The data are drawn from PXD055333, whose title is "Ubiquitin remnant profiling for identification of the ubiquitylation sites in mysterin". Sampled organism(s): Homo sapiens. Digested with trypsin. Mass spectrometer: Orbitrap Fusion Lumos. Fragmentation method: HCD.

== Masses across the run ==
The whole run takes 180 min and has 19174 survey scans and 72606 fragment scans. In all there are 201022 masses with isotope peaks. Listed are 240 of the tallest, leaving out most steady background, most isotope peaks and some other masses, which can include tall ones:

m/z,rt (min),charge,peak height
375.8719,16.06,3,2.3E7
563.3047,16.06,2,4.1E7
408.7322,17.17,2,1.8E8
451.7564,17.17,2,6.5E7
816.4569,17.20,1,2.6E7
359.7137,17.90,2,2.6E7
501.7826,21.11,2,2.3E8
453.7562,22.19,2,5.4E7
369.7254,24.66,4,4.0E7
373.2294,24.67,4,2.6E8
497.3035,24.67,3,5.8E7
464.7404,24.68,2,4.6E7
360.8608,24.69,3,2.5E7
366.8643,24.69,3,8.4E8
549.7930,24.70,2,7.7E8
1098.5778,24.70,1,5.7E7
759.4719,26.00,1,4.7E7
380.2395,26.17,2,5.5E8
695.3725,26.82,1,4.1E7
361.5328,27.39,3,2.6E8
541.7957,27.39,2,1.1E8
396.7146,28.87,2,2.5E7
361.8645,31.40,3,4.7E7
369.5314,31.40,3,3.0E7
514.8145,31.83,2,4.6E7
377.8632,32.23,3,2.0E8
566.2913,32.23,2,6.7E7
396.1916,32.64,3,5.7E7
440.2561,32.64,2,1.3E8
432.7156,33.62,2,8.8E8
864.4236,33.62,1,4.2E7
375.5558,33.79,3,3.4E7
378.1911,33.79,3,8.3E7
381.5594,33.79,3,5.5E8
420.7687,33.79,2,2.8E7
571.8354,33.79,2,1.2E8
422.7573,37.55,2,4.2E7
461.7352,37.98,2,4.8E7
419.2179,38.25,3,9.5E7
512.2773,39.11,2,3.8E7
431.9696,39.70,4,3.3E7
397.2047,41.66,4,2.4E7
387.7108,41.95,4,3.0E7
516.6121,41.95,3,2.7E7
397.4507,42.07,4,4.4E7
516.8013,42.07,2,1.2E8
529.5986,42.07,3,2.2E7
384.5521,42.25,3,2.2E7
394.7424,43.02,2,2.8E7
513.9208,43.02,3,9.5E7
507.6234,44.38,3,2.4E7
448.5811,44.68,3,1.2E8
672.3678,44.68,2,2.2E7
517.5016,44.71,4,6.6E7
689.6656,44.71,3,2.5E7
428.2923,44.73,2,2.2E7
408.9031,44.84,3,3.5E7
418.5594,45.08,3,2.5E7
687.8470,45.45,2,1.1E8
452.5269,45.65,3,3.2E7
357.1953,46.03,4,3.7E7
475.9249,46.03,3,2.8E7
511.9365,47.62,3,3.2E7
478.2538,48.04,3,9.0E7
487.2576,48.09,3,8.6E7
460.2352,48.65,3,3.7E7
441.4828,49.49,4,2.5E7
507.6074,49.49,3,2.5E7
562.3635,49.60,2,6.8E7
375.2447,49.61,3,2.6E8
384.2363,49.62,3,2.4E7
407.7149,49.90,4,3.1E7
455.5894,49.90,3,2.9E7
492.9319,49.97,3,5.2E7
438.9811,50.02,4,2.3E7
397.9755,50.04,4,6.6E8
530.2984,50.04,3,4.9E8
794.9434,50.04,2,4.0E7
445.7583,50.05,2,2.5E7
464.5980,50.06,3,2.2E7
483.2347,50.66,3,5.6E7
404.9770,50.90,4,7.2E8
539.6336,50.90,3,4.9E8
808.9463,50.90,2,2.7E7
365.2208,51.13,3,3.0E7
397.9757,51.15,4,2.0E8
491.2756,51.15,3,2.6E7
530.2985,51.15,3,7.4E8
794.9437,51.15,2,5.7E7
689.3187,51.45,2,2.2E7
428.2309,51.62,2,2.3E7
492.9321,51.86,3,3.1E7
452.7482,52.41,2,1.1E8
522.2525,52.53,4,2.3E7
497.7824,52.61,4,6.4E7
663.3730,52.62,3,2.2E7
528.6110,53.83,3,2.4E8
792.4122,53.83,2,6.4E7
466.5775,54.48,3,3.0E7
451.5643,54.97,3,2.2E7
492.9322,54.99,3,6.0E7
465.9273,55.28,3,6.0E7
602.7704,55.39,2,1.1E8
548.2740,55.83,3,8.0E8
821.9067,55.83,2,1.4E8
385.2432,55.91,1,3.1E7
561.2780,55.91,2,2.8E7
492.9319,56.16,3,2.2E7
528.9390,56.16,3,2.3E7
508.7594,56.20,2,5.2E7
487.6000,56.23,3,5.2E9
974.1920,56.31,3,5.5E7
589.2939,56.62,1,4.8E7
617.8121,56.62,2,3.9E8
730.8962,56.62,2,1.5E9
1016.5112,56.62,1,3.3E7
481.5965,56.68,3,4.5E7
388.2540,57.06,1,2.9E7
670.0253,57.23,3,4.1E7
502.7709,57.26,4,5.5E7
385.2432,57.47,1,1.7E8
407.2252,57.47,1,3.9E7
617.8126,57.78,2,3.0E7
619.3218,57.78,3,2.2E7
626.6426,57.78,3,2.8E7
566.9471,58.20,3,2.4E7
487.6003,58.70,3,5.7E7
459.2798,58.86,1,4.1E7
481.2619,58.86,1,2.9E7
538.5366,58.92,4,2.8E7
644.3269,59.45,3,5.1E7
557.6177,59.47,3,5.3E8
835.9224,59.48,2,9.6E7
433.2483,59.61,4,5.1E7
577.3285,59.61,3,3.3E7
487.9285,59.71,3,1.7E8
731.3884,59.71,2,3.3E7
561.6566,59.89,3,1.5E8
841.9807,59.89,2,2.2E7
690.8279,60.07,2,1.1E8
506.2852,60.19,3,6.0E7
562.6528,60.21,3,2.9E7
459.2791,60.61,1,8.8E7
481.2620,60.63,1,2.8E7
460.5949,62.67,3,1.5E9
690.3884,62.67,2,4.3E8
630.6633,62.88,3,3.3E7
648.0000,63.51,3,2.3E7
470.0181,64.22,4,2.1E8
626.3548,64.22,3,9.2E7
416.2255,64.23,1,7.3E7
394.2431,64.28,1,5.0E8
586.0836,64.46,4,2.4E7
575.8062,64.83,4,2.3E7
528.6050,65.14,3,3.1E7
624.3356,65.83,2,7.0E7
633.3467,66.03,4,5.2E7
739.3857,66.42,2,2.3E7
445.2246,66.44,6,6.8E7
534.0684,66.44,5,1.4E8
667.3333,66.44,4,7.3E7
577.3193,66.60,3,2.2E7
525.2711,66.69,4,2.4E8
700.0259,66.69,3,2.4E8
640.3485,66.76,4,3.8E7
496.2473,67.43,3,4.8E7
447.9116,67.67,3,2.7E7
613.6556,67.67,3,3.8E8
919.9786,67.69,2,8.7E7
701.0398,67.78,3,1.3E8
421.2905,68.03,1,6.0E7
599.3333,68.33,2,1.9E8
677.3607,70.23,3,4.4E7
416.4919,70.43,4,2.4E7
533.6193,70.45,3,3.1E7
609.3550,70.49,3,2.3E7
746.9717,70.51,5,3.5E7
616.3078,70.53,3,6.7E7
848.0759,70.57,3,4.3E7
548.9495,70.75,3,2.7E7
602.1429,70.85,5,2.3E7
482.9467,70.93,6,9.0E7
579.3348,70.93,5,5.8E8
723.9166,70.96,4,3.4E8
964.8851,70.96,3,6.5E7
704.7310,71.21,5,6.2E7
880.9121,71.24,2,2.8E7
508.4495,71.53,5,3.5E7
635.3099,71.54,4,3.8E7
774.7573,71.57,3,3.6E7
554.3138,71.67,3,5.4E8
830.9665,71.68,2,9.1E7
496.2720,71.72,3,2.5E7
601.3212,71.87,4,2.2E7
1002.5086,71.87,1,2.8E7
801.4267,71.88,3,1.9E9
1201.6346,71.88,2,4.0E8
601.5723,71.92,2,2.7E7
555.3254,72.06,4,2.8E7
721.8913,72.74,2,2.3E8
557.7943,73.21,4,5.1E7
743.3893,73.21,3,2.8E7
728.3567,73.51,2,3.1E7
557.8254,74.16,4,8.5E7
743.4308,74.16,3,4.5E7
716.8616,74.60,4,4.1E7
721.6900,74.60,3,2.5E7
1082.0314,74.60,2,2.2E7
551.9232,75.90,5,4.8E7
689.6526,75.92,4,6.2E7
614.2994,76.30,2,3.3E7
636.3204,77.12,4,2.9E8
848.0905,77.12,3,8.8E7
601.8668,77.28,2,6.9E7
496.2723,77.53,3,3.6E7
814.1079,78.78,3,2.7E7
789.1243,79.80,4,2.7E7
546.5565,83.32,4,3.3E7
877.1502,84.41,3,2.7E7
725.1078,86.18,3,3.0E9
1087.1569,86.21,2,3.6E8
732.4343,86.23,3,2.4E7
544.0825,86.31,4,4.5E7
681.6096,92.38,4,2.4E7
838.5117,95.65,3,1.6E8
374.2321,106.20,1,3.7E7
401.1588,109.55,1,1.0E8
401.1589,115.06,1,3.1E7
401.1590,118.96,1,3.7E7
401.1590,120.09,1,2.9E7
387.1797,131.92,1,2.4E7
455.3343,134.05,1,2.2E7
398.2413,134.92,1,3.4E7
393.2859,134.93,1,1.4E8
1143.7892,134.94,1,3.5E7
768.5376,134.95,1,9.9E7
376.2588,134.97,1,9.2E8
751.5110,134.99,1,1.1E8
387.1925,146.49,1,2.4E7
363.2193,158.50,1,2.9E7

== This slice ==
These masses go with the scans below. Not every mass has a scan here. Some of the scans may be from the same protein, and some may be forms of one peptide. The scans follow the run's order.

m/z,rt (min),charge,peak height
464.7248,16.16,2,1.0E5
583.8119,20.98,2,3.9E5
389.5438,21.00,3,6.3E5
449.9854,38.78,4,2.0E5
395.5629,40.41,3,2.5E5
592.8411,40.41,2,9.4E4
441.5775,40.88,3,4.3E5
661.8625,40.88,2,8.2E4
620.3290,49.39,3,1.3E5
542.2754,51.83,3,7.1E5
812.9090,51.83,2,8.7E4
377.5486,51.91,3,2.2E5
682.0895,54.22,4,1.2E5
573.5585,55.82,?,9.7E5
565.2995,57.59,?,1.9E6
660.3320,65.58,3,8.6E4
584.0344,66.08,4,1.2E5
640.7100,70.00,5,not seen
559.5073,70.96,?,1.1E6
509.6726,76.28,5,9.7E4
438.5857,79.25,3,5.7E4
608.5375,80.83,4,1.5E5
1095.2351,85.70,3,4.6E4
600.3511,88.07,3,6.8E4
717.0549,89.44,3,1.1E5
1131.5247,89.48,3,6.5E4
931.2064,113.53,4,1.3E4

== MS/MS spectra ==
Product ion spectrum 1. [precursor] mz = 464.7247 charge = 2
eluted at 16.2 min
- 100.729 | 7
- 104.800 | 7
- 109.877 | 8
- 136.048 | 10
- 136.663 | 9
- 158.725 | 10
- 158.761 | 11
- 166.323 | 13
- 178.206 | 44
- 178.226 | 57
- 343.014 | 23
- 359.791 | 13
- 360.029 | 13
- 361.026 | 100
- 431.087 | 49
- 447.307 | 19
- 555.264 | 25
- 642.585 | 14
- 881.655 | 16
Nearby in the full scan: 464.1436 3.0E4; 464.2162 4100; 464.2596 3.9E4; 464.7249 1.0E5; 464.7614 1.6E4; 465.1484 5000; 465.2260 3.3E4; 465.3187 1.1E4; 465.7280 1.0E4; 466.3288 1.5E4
Proposed sequence: unidentified

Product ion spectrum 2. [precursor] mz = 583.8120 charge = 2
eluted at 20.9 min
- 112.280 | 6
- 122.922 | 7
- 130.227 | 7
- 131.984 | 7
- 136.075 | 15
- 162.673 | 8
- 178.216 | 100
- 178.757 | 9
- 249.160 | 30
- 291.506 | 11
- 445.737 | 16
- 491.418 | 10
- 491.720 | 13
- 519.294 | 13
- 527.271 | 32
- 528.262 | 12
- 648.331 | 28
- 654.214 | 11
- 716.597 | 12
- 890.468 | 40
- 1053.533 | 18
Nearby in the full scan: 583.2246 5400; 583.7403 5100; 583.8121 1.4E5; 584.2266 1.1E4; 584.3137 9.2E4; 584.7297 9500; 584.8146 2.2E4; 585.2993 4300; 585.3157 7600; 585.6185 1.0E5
Proposed sequence: IYK[+114.0429]TDREK
Est. probability: 0.90
From: Ubiquitin-conjugating enzyme E2 D2 (UBE2D2, P62837)
Fragment assignments:
ion	m/z
immonium Y	136.075
a2	249.160
y6 2+	445.737
b3	519.294
y7 2+	527.271
y5	648.331
y6	890.468
y7	1053.533

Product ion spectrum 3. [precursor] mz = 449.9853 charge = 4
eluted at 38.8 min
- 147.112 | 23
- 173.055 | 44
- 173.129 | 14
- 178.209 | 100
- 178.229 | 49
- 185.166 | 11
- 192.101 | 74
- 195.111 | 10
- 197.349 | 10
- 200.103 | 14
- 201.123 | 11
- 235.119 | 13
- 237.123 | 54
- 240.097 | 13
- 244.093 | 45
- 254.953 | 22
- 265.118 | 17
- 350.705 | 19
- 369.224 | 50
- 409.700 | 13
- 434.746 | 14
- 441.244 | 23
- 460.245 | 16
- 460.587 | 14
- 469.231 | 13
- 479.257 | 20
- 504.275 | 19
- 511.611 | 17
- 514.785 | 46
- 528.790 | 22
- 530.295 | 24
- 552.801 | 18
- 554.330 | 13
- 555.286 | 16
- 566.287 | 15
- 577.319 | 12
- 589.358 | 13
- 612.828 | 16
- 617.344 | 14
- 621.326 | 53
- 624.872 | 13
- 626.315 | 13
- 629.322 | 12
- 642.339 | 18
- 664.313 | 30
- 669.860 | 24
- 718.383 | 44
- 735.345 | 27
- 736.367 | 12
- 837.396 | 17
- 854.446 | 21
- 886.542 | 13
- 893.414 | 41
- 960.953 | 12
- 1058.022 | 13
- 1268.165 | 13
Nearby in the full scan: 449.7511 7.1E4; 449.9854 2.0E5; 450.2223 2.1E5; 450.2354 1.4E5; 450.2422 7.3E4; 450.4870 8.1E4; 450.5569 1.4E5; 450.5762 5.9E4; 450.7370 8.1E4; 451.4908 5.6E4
Proposed sequence: YTPPPHHIGK[+114.0429]GEPRP
Est. probability: 0.99
From: NADH dehydrogenase [ubiquinone] iron-sulfur protein 5 (NDUFS5, O43920)
Fragment assignments:
ion	m/z
a2	237.123
b2	265.118
y3	369.224
internal PPHH	469.231
y12 3+	479.257
y13 3+	511.611
y9 2+	552.801
y5	555.286
internal PPPHH	566.287
b10-H2O 2+	612.828
y10 2+	621.326
y11 2+	669.860
y12 2+	718.383
y7	854.446

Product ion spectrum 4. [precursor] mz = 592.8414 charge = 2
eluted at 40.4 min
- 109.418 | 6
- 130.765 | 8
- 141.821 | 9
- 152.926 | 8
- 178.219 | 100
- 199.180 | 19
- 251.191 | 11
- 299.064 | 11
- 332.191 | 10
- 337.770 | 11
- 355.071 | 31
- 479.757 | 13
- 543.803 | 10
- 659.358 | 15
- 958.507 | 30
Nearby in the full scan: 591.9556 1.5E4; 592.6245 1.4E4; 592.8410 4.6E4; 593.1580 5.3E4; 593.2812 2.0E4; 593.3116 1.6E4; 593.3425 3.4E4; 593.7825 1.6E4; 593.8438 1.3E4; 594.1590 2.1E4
Proposed sequence: ILGK[+114.0429]QENIR
Est. probability: 0.90
From: Peptidylprolyl isomerase domain and WD repeat-containing protein 1 (PPWD1, Q96BP3)
Fragment assignments:
ion	m/z
a2	199.180
y7 2+	479.757
y5	659.358
y7	958.507

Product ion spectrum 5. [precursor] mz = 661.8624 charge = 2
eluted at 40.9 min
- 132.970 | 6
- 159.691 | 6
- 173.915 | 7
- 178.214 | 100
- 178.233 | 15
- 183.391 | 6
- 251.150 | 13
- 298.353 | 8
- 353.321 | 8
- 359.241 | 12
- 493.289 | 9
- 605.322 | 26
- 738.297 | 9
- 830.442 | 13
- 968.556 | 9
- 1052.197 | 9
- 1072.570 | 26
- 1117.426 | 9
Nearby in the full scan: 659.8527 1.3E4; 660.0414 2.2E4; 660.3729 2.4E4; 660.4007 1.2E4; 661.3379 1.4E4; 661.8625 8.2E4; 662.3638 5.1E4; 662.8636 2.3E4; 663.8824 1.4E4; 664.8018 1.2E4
Proposed sequence: IHK[+114.0429]ELNDLAR
Est. probability: 0.90
From: Ubiquitin-conjugating enzyme E2 D2 (UBE2D2, P62837)
Fragment assignments:
ion	m/z
b2	251.150
y3	359.241
b3	493.289
y9 2+	605.322
y7	830.442
y8	1072.570

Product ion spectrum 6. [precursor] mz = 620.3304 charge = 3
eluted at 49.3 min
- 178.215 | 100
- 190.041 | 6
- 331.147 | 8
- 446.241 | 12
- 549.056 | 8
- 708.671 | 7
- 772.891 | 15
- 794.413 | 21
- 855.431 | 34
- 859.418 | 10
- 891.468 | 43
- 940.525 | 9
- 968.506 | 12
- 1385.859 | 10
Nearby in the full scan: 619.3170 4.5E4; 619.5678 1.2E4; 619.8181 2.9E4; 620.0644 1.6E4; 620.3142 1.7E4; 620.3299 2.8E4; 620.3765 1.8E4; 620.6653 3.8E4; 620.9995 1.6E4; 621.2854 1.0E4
Proposed sequence: RIPSTDANLPSGGK[+114.0429]GFK
Est. probability: 0.55
From: Ras-related protein Rab-22A (RAB22A, Q9UL26), if the peptide is right
Fragment assignments:
ion	m/z
y8 2+	446.241
y7	794.413
b8	855.431
y8	891.468
a9	940.525
b9	968.506

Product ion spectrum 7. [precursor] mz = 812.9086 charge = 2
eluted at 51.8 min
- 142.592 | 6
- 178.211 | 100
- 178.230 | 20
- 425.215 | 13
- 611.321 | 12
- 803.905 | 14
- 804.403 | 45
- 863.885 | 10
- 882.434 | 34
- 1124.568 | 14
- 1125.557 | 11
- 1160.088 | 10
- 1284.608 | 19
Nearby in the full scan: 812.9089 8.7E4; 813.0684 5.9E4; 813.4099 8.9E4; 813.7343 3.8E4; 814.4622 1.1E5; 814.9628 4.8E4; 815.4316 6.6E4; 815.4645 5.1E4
Proposed sequence: QVLC[+57.0215]K[+114.0429]AAESVYSR
Est. probability: 0.90
From: V-type proton ATPase 116 kDa subunit a 2 (ATP6V0A2, Q9Y487)
Fragment assignments:
ion	m/z
y3	425.215
y5	611.321
parent-H2O 2+	803.905
parent-NH3 2+	804.403
y8	882.434
y9	1124.568
y10	1284.608

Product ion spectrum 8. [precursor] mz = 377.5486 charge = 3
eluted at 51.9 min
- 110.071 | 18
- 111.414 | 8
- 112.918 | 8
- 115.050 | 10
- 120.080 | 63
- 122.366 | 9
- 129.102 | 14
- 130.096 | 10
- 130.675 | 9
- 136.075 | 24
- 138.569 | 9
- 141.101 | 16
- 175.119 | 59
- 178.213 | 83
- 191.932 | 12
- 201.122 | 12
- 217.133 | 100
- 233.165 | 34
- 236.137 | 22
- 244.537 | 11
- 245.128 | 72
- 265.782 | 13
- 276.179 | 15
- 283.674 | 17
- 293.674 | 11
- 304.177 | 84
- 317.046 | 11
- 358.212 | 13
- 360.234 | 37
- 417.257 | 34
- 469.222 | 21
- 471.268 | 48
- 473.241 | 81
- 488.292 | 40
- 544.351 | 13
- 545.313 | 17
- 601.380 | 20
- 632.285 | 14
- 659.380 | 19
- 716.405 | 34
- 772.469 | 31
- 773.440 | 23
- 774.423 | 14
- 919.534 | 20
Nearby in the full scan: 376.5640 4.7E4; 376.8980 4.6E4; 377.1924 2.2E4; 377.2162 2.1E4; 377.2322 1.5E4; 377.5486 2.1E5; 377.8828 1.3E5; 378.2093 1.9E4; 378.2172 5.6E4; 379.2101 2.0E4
Proposed sequence: PFLDIQK[+114.0429]R
Est. probability: 0.99
From: NADH dehydrogenase [ubiquinone] iron-sulfur protein 5 (NDUFS5, O43920)
Fragment assignments:
ion	m/z
immonium F	120.080
y1	175.119
a2	217.133
b2	245.128
b3	358.212
y2	417.257
b4	473.241
y3	545.313

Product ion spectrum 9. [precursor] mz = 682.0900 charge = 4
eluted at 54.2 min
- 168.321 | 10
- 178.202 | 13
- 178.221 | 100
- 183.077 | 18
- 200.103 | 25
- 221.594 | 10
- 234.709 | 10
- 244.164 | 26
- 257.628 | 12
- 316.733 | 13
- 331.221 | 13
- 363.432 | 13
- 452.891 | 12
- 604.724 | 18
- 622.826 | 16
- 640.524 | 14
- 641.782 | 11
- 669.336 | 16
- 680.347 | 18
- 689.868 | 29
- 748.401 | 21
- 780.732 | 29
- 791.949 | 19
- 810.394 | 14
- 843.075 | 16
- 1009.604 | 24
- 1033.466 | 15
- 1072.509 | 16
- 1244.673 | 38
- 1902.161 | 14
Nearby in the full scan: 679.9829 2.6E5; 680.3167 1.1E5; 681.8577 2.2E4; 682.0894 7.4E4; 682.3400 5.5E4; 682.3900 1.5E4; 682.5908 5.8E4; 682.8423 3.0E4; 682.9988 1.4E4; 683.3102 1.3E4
Proposed sequence: not identified

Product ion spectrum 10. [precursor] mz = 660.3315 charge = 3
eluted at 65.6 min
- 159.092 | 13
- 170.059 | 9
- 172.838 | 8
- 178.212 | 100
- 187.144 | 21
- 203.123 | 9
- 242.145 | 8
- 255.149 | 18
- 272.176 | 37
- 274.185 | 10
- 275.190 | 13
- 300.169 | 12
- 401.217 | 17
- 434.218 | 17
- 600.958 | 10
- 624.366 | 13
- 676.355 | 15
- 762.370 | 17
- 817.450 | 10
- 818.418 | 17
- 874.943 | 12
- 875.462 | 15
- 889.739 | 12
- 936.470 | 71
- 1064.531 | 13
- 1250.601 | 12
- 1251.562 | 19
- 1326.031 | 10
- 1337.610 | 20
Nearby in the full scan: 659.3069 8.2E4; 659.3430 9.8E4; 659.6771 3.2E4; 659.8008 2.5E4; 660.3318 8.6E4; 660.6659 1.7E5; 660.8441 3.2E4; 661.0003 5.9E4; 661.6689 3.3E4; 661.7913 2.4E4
Proposed sequence: WLTIQSGEQPYK[+114.0429]MAGR
Est. probability: 0.99
From: NADH dehydrogenase [ubiquinone] iron-sulfur protein 5 (NDUFS5, O43920)
Fragment assignments:
ion	m/z
immonium W	159.092
a2	272.176
b2	300.169
b3	401.217
y4	434.218
y5	676.355
y7	936.470
y8	1064.531
y10	1250.601
y11	1337.610

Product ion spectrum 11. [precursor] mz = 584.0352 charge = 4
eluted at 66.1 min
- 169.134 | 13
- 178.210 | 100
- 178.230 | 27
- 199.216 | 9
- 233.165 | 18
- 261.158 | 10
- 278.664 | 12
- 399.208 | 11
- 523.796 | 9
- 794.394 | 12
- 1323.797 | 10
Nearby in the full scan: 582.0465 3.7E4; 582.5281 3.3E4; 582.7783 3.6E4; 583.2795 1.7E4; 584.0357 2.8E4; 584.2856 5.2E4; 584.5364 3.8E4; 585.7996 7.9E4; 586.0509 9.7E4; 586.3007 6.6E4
Proposed sequence: LFPVEC[+57.0215]PK[+114.0429]TVENFC[+57.0215]VHSR
Est. probability: 0.60
From: Peptidylprolyl isomerase domain and WD repeat-containing protein 1 (PPWD1, Q96BP3), if the peptide is right
Fragment assignments:
ion	m/z
a2	233.165
b2	261.158
y3	399.208
y12 2+	794.394

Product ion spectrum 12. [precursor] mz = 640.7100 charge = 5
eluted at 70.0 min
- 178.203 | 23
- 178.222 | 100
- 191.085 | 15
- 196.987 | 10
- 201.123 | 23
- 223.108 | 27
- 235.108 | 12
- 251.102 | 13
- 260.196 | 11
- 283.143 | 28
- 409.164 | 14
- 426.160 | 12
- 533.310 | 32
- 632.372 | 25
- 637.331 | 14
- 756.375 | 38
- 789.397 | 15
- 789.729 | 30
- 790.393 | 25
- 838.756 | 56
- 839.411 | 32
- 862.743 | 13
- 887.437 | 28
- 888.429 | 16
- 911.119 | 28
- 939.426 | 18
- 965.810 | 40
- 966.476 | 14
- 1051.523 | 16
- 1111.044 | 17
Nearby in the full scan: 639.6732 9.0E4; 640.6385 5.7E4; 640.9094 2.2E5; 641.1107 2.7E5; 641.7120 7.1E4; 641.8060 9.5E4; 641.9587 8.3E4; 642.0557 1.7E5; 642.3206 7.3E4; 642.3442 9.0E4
Proposed sequence: no confident match

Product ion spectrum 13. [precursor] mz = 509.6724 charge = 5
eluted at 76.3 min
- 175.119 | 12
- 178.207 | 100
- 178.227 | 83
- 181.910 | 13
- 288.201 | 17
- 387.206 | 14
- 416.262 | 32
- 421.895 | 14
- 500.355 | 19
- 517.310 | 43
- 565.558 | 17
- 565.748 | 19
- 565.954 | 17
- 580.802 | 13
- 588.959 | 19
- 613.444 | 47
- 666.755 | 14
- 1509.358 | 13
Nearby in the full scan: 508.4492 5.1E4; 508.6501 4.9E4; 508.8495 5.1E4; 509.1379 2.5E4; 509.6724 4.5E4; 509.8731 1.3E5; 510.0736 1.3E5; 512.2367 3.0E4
Proposed sequence: GDNQPLHIFDK[+114.0429]LHTSPLTQIR
Est. probability: 0.60
From: Peptidylprolyl isomerase domain and WD repeat-containing protein 1 (PPWD1, Q96BP3), if the peptide is right
Fragment assignments:
ion	m/z
y1	175.119
y2	288.201
y3	416.262
y4	517.310

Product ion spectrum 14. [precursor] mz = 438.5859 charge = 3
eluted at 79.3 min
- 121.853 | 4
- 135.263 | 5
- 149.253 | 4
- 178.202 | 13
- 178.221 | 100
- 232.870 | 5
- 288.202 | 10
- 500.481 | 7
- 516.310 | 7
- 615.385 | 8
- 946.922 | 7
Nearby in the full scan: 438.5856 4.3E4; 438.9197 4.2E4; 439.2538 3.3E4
Proposed sequence: DDLLK[+114.0429]VIDLR
Est. probability: 0.90
From: Autophagy-related protein 16-1 (ATG16L1, Q676U5)
Fragment assignments:
ion	m/z
y2	288.202
y4	516.310
y5	615.385

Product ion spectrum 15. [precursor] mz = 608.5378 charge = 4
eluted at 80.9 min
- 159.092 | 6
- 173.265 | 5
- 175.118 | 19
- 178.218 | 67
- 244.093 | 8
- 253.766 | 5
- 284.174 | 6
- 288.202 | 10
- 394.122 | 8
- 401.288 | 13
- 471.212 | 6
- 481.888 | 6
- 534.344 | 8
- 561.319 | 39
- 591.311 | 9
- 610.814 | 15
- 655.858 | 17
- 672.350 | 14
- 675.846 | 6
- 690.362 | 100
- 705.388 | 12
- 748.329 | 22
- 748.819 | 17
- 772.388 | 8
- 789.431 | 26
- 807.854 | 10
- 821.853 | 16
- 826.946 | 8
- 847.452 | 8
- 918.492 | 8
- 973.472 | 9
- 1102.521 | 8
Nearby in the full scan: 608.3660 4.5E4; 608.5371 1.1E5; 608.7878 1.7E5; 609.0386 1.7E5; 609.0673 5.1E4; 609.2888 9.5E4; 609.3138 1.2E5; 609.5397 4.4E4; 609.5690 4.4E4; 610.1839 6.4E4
Proposed sequence: AEKEC[+57.0215]K[+114.0429]IEYDDFVEC[+57.0215]LLR
Est. probability: 0.50
Competing matches: AEK[+114.0429]EC[+57.0215]KIEYDDFVEC[+57.0215]LLR - 0.45
From: NADH dehydrogenase [ubiquinone] iron-sulfur protein 5 (NDUFS5, O43920)
Fragment assignments (first sequence):
ion	m/z
y1	175.118
y2	288.202
internal YDD	394.122
y3	401.288
y4	561.319
y5-H2O	672.350
y5	690.362
b11 2+	748.329
y6-NH3	772.388
y6	789.431
b12 2+	821.853
y7-H2O	918.492
b7	973.472
b8	1102.521

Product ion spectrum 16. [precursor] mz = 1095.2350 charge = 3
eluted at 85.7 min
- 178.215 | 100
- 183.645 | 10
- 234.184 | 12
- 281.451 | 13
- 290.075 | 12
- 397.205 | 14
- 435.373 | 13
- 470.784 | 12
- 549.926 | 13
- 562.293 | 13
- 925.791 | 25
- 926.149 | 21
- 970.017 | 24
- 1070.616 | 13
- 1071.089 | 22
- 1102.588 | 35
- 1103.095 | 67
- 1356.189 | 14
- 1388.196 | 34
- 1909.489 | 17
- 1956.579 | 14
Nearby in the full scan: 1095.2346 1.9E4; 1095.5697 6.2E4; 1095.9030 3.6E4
Proposed sequence: ADIPLPEGEASPPAPPLK[+114.0429]QVLEM[+15.9949]QEQLQK
Est. probability: 0.35
Competing matches: ADIPLPEGEASPPAPPLKQVLEM[+15.9949]QEQLQK[+114.0429] - 0.25
From: V-type proton ATPase 116 kDa subunit a 2 (ATP6V0A2, Q9Y487), if the peptide is right
Fragment assignments (first sequence):
ion	m/z
b4	397.205
y15 2+	970.017
y18 2+	1102.588
y18 2+ isotope	1103.095

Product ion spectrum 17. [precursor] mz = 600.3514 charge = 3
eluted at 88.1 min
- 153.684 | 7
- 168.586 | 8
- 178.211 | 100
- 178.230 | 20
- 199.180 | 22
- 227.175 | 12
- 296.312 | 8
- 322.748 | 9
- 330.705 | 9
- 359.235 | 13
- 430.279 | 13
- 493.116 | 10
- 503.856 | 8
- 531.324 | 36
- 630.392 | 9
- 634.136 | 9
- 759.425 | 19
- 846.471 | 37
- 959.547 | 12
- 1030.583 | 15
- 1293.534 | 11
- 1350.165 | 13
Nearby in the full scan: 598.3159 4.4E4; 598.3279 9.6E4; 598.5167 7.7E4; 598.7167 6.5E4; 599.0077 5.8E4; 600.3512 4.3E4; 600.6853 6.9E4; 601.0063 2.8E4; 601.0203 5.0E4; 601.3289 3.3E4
Proposed sequence: ILTAK[+114.0429]QALSEVTAALR
Est. probability: 0.99
From: Stromal interaction molecule 1 (STIM1, Q13586)
Fragment assignments:
ion	m/z
a2	199.180
b2	227.175
y3	359.235
y4	430.279
y5	531.324
y6	630.392
y7	759.425
y8	846.471
y9	959.547
y10	1030.583

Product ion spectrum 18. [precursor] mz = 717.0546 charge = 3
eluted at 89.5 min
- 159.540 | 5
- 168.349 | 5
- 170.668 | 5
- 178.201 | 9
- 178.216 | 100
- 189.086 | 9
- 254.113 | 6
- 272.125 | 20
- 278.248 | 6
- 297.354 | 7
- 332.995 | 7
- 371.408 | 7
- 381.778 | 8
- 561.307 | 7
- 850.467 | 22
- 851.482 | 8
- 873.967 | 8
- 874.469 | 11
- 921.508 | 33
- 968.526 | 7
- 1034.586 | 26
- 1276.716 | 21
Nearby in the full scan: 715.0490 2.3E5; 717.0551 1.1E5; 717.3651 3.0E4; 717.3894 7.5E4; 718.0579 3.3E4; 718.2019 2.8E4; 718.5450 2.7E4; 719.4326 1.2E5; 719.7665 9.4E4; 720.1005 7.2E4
Proposed sequence: STTLDAGNIK[+114.0429]LAFNSLLEK
Est. probability: 0.90
From: Pre-mRNA-processing factor 40 homolog A (PRPF40A, O75400)
Fragment assignments:
ion	m/z
b2	189.086
b3-H2O	272.125
y7	850.467
y15 2+	873.967
y15 2+ isotope	874.469
y8	921.508
y9	1034.586
y10	1276.716

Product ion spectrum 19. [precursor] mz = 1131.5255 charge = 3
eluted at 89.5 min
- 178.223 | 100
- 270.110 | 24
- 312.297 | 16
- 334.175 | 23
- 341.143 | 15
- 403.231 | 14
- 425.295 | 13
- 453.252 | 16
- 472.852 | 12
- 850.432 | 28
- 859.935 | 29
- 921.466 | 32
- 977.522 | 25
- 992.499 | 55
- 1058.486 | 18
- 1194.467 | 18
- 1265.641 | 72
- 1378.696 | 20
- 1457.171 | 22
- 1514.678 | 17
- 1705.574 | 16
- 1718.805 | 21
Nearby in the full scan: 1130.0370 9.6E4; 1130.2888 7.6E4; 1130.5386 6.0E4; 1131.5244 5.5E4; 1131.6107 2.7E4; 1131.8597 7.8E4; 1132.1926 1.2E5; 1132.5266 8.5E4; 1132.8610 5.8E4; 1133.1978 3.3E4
Proposed sequence: LGYFPGQC[+57.0215]EWIYC[+57.0215]PGDAISSVAASEK[+114.0429]STGK
Est. probability: 0.85
Competing matches: LGYFPGQC[+57.0215]EWIYC[+57.0215]PGDAISSVAASEKSTGK[+114.0429] - 0.05
From: Peptidylprolyl isomerase domain and WD repeat-containing protein 1 (PPWD1, Q96BP3)
Fragment assignments (first sequence):
ion	m/z
internal PGD	270.110
b3	334.175
internal PGDA	341.143
y7	850.432
y17 2+	859.935
y8	921.466
y9	992.499
y12	1265.641
y13	1378.696
b12	1514.678

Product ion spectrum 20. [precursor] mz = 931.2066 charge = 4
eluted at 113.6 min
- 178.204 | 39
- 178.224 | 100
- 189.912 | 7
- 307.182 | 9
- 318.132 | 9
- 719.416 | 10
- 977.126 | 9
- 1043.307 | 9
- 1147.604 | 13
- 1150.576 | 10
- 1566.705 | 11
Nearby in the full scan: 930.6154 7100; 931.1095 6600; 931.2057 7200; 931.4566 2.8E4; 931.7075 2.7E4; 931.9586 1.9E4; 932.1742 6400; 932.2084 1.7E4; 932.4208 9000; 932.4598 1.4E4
Proposed sequence: SETMC[+57.0215]LAQLFLQSGTAYEC[+57.0215]LSALGEK[+114.0429]GLVQFR
Est. probability: 0.60
From: V-type proton ATPase 116 kDa subunit a 2 (ATP6V0A2, Q9Y487), if the peptide is right
Fragment assignments:
ion	m/z
b3	318.132
y6	719.416
y9	1147.604
y20 2+	1150.576
b14	1566.705

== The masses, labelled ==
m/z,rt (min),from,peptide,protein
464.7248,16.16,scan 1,unknown,-
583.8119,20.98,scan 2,IYK[+114.0429]TDREK,UBE2D2
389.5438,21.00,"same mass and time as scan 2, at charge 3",IYK[+114.0429]TDREK,UBE2D2
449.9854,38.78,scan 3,YTPPPHHIGK[+114.0429]GEPRP,NDUFS5
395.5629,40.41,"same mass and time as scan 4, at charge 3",ILGK[+114.0429]QENIR,PPWD1
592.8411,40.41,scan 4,ILGK[+114.0429]QENIR,PPWD1
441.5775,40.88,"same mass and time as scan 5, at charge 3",IHK[+114.0429]ELNDLAR,UBE2D2
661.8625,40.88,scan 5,IHK[+114.0429]ELNDLAR,UBE2D2
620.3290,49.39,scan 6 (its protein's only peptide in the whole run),RIPSTDANLPSGGK[+114.0429]GFK (uncertain),"RAB22A, if the peptide is right (rests on one peptide)"
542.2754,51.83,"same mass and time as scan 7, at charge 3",QVLC[+57.0215]K[+114.0429]AAESVYSR,ATP6V0A2
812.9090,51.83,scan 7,QVLC[+57.0215]K[+114.0429]AAESVYSR,ATP6V0A2
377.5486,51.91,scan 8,PFLDIQK[+114.0429]R,NDUFS5
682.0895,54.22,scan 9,unknown,-
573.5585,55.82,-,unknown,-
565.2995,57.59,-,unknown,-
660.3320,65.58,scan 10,WLTIQSGEQPYK[+114.0429]MAGR,NDUFS5
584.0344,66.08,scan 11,LFPVEC[+57.0215]PK[+114.0429]TVENFC[+57.0215]VHSR (uncertain),"PPWD1, if the peptide is right"
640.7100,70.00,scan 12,unknown,-
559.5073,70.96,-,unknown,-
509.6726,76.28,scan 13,GDNQPLHIFDK[+114.0429]LHTSPLTQIR (uncertain),"PPWD1, if the peptide is right"
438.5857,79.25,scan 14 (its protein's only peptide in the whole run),DDLLK[+114.0429]VIDLR,ATG16L1 (rests on one peptide)
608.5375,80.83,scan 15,AEKEC[+57.0215]K[+114.0429]IEYDDFVEC[+57.0215]LLR (site uncertain),NDUFS5
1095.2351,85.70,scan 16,ADIPLPEGEASPPAPPLK[+114.0429]QVLEM[+15.9949]QEQLQK (only a guess),"ATP6V0A2, if the peptide is right"
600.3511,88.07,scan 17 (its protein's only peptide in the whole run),ILTAK[+114.0429]QALSEVTAALR,STIM1 (rests on one peptide)
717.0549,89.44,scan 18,STTLDAGNIK[+114.0429]LAFNSLLEK,PRPF40A
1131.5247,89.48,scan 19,LGYFPGQC[+57.0215]EWIYC[+57.0215]PGDAISSVAASEK[+114.0429]STGK (site uncertain),PPWD1
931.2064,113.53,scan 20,SETMC[+57.0215]LAQLFLQSGTAYEC[+57.0215]LSALGEK[+114.0429]GLVQFR (uncertain),"ATP6V0A2, if the peptide is right"

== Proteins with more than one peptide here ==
- Scans 2 and 5: 2 peptides of Ubiquitin-conjugating enzyme E2 D2 (UBE2D2, P62837). These scans cover residues 6-15 and 126-133 of its 147 residues.
- Scans 3, 8, 10 and 15: 4 peptides of NADH dehydrogenase [ubiquinone] iron-sulfur protein 5 (NDUFS5, O43920). These scans cover residues 2-9, 17-32, 52-69 and 92-106 of its 106 residues.
- Scans 4 and 19: 2 peptides of Peptidylprolyl isomerase domain and WD repeat-containing protein 1 (PPWD1, Q96BP3). These scans cover residues 173-202 and 391-399 of its 646 residues. Scans 11 and 13 may belong here too.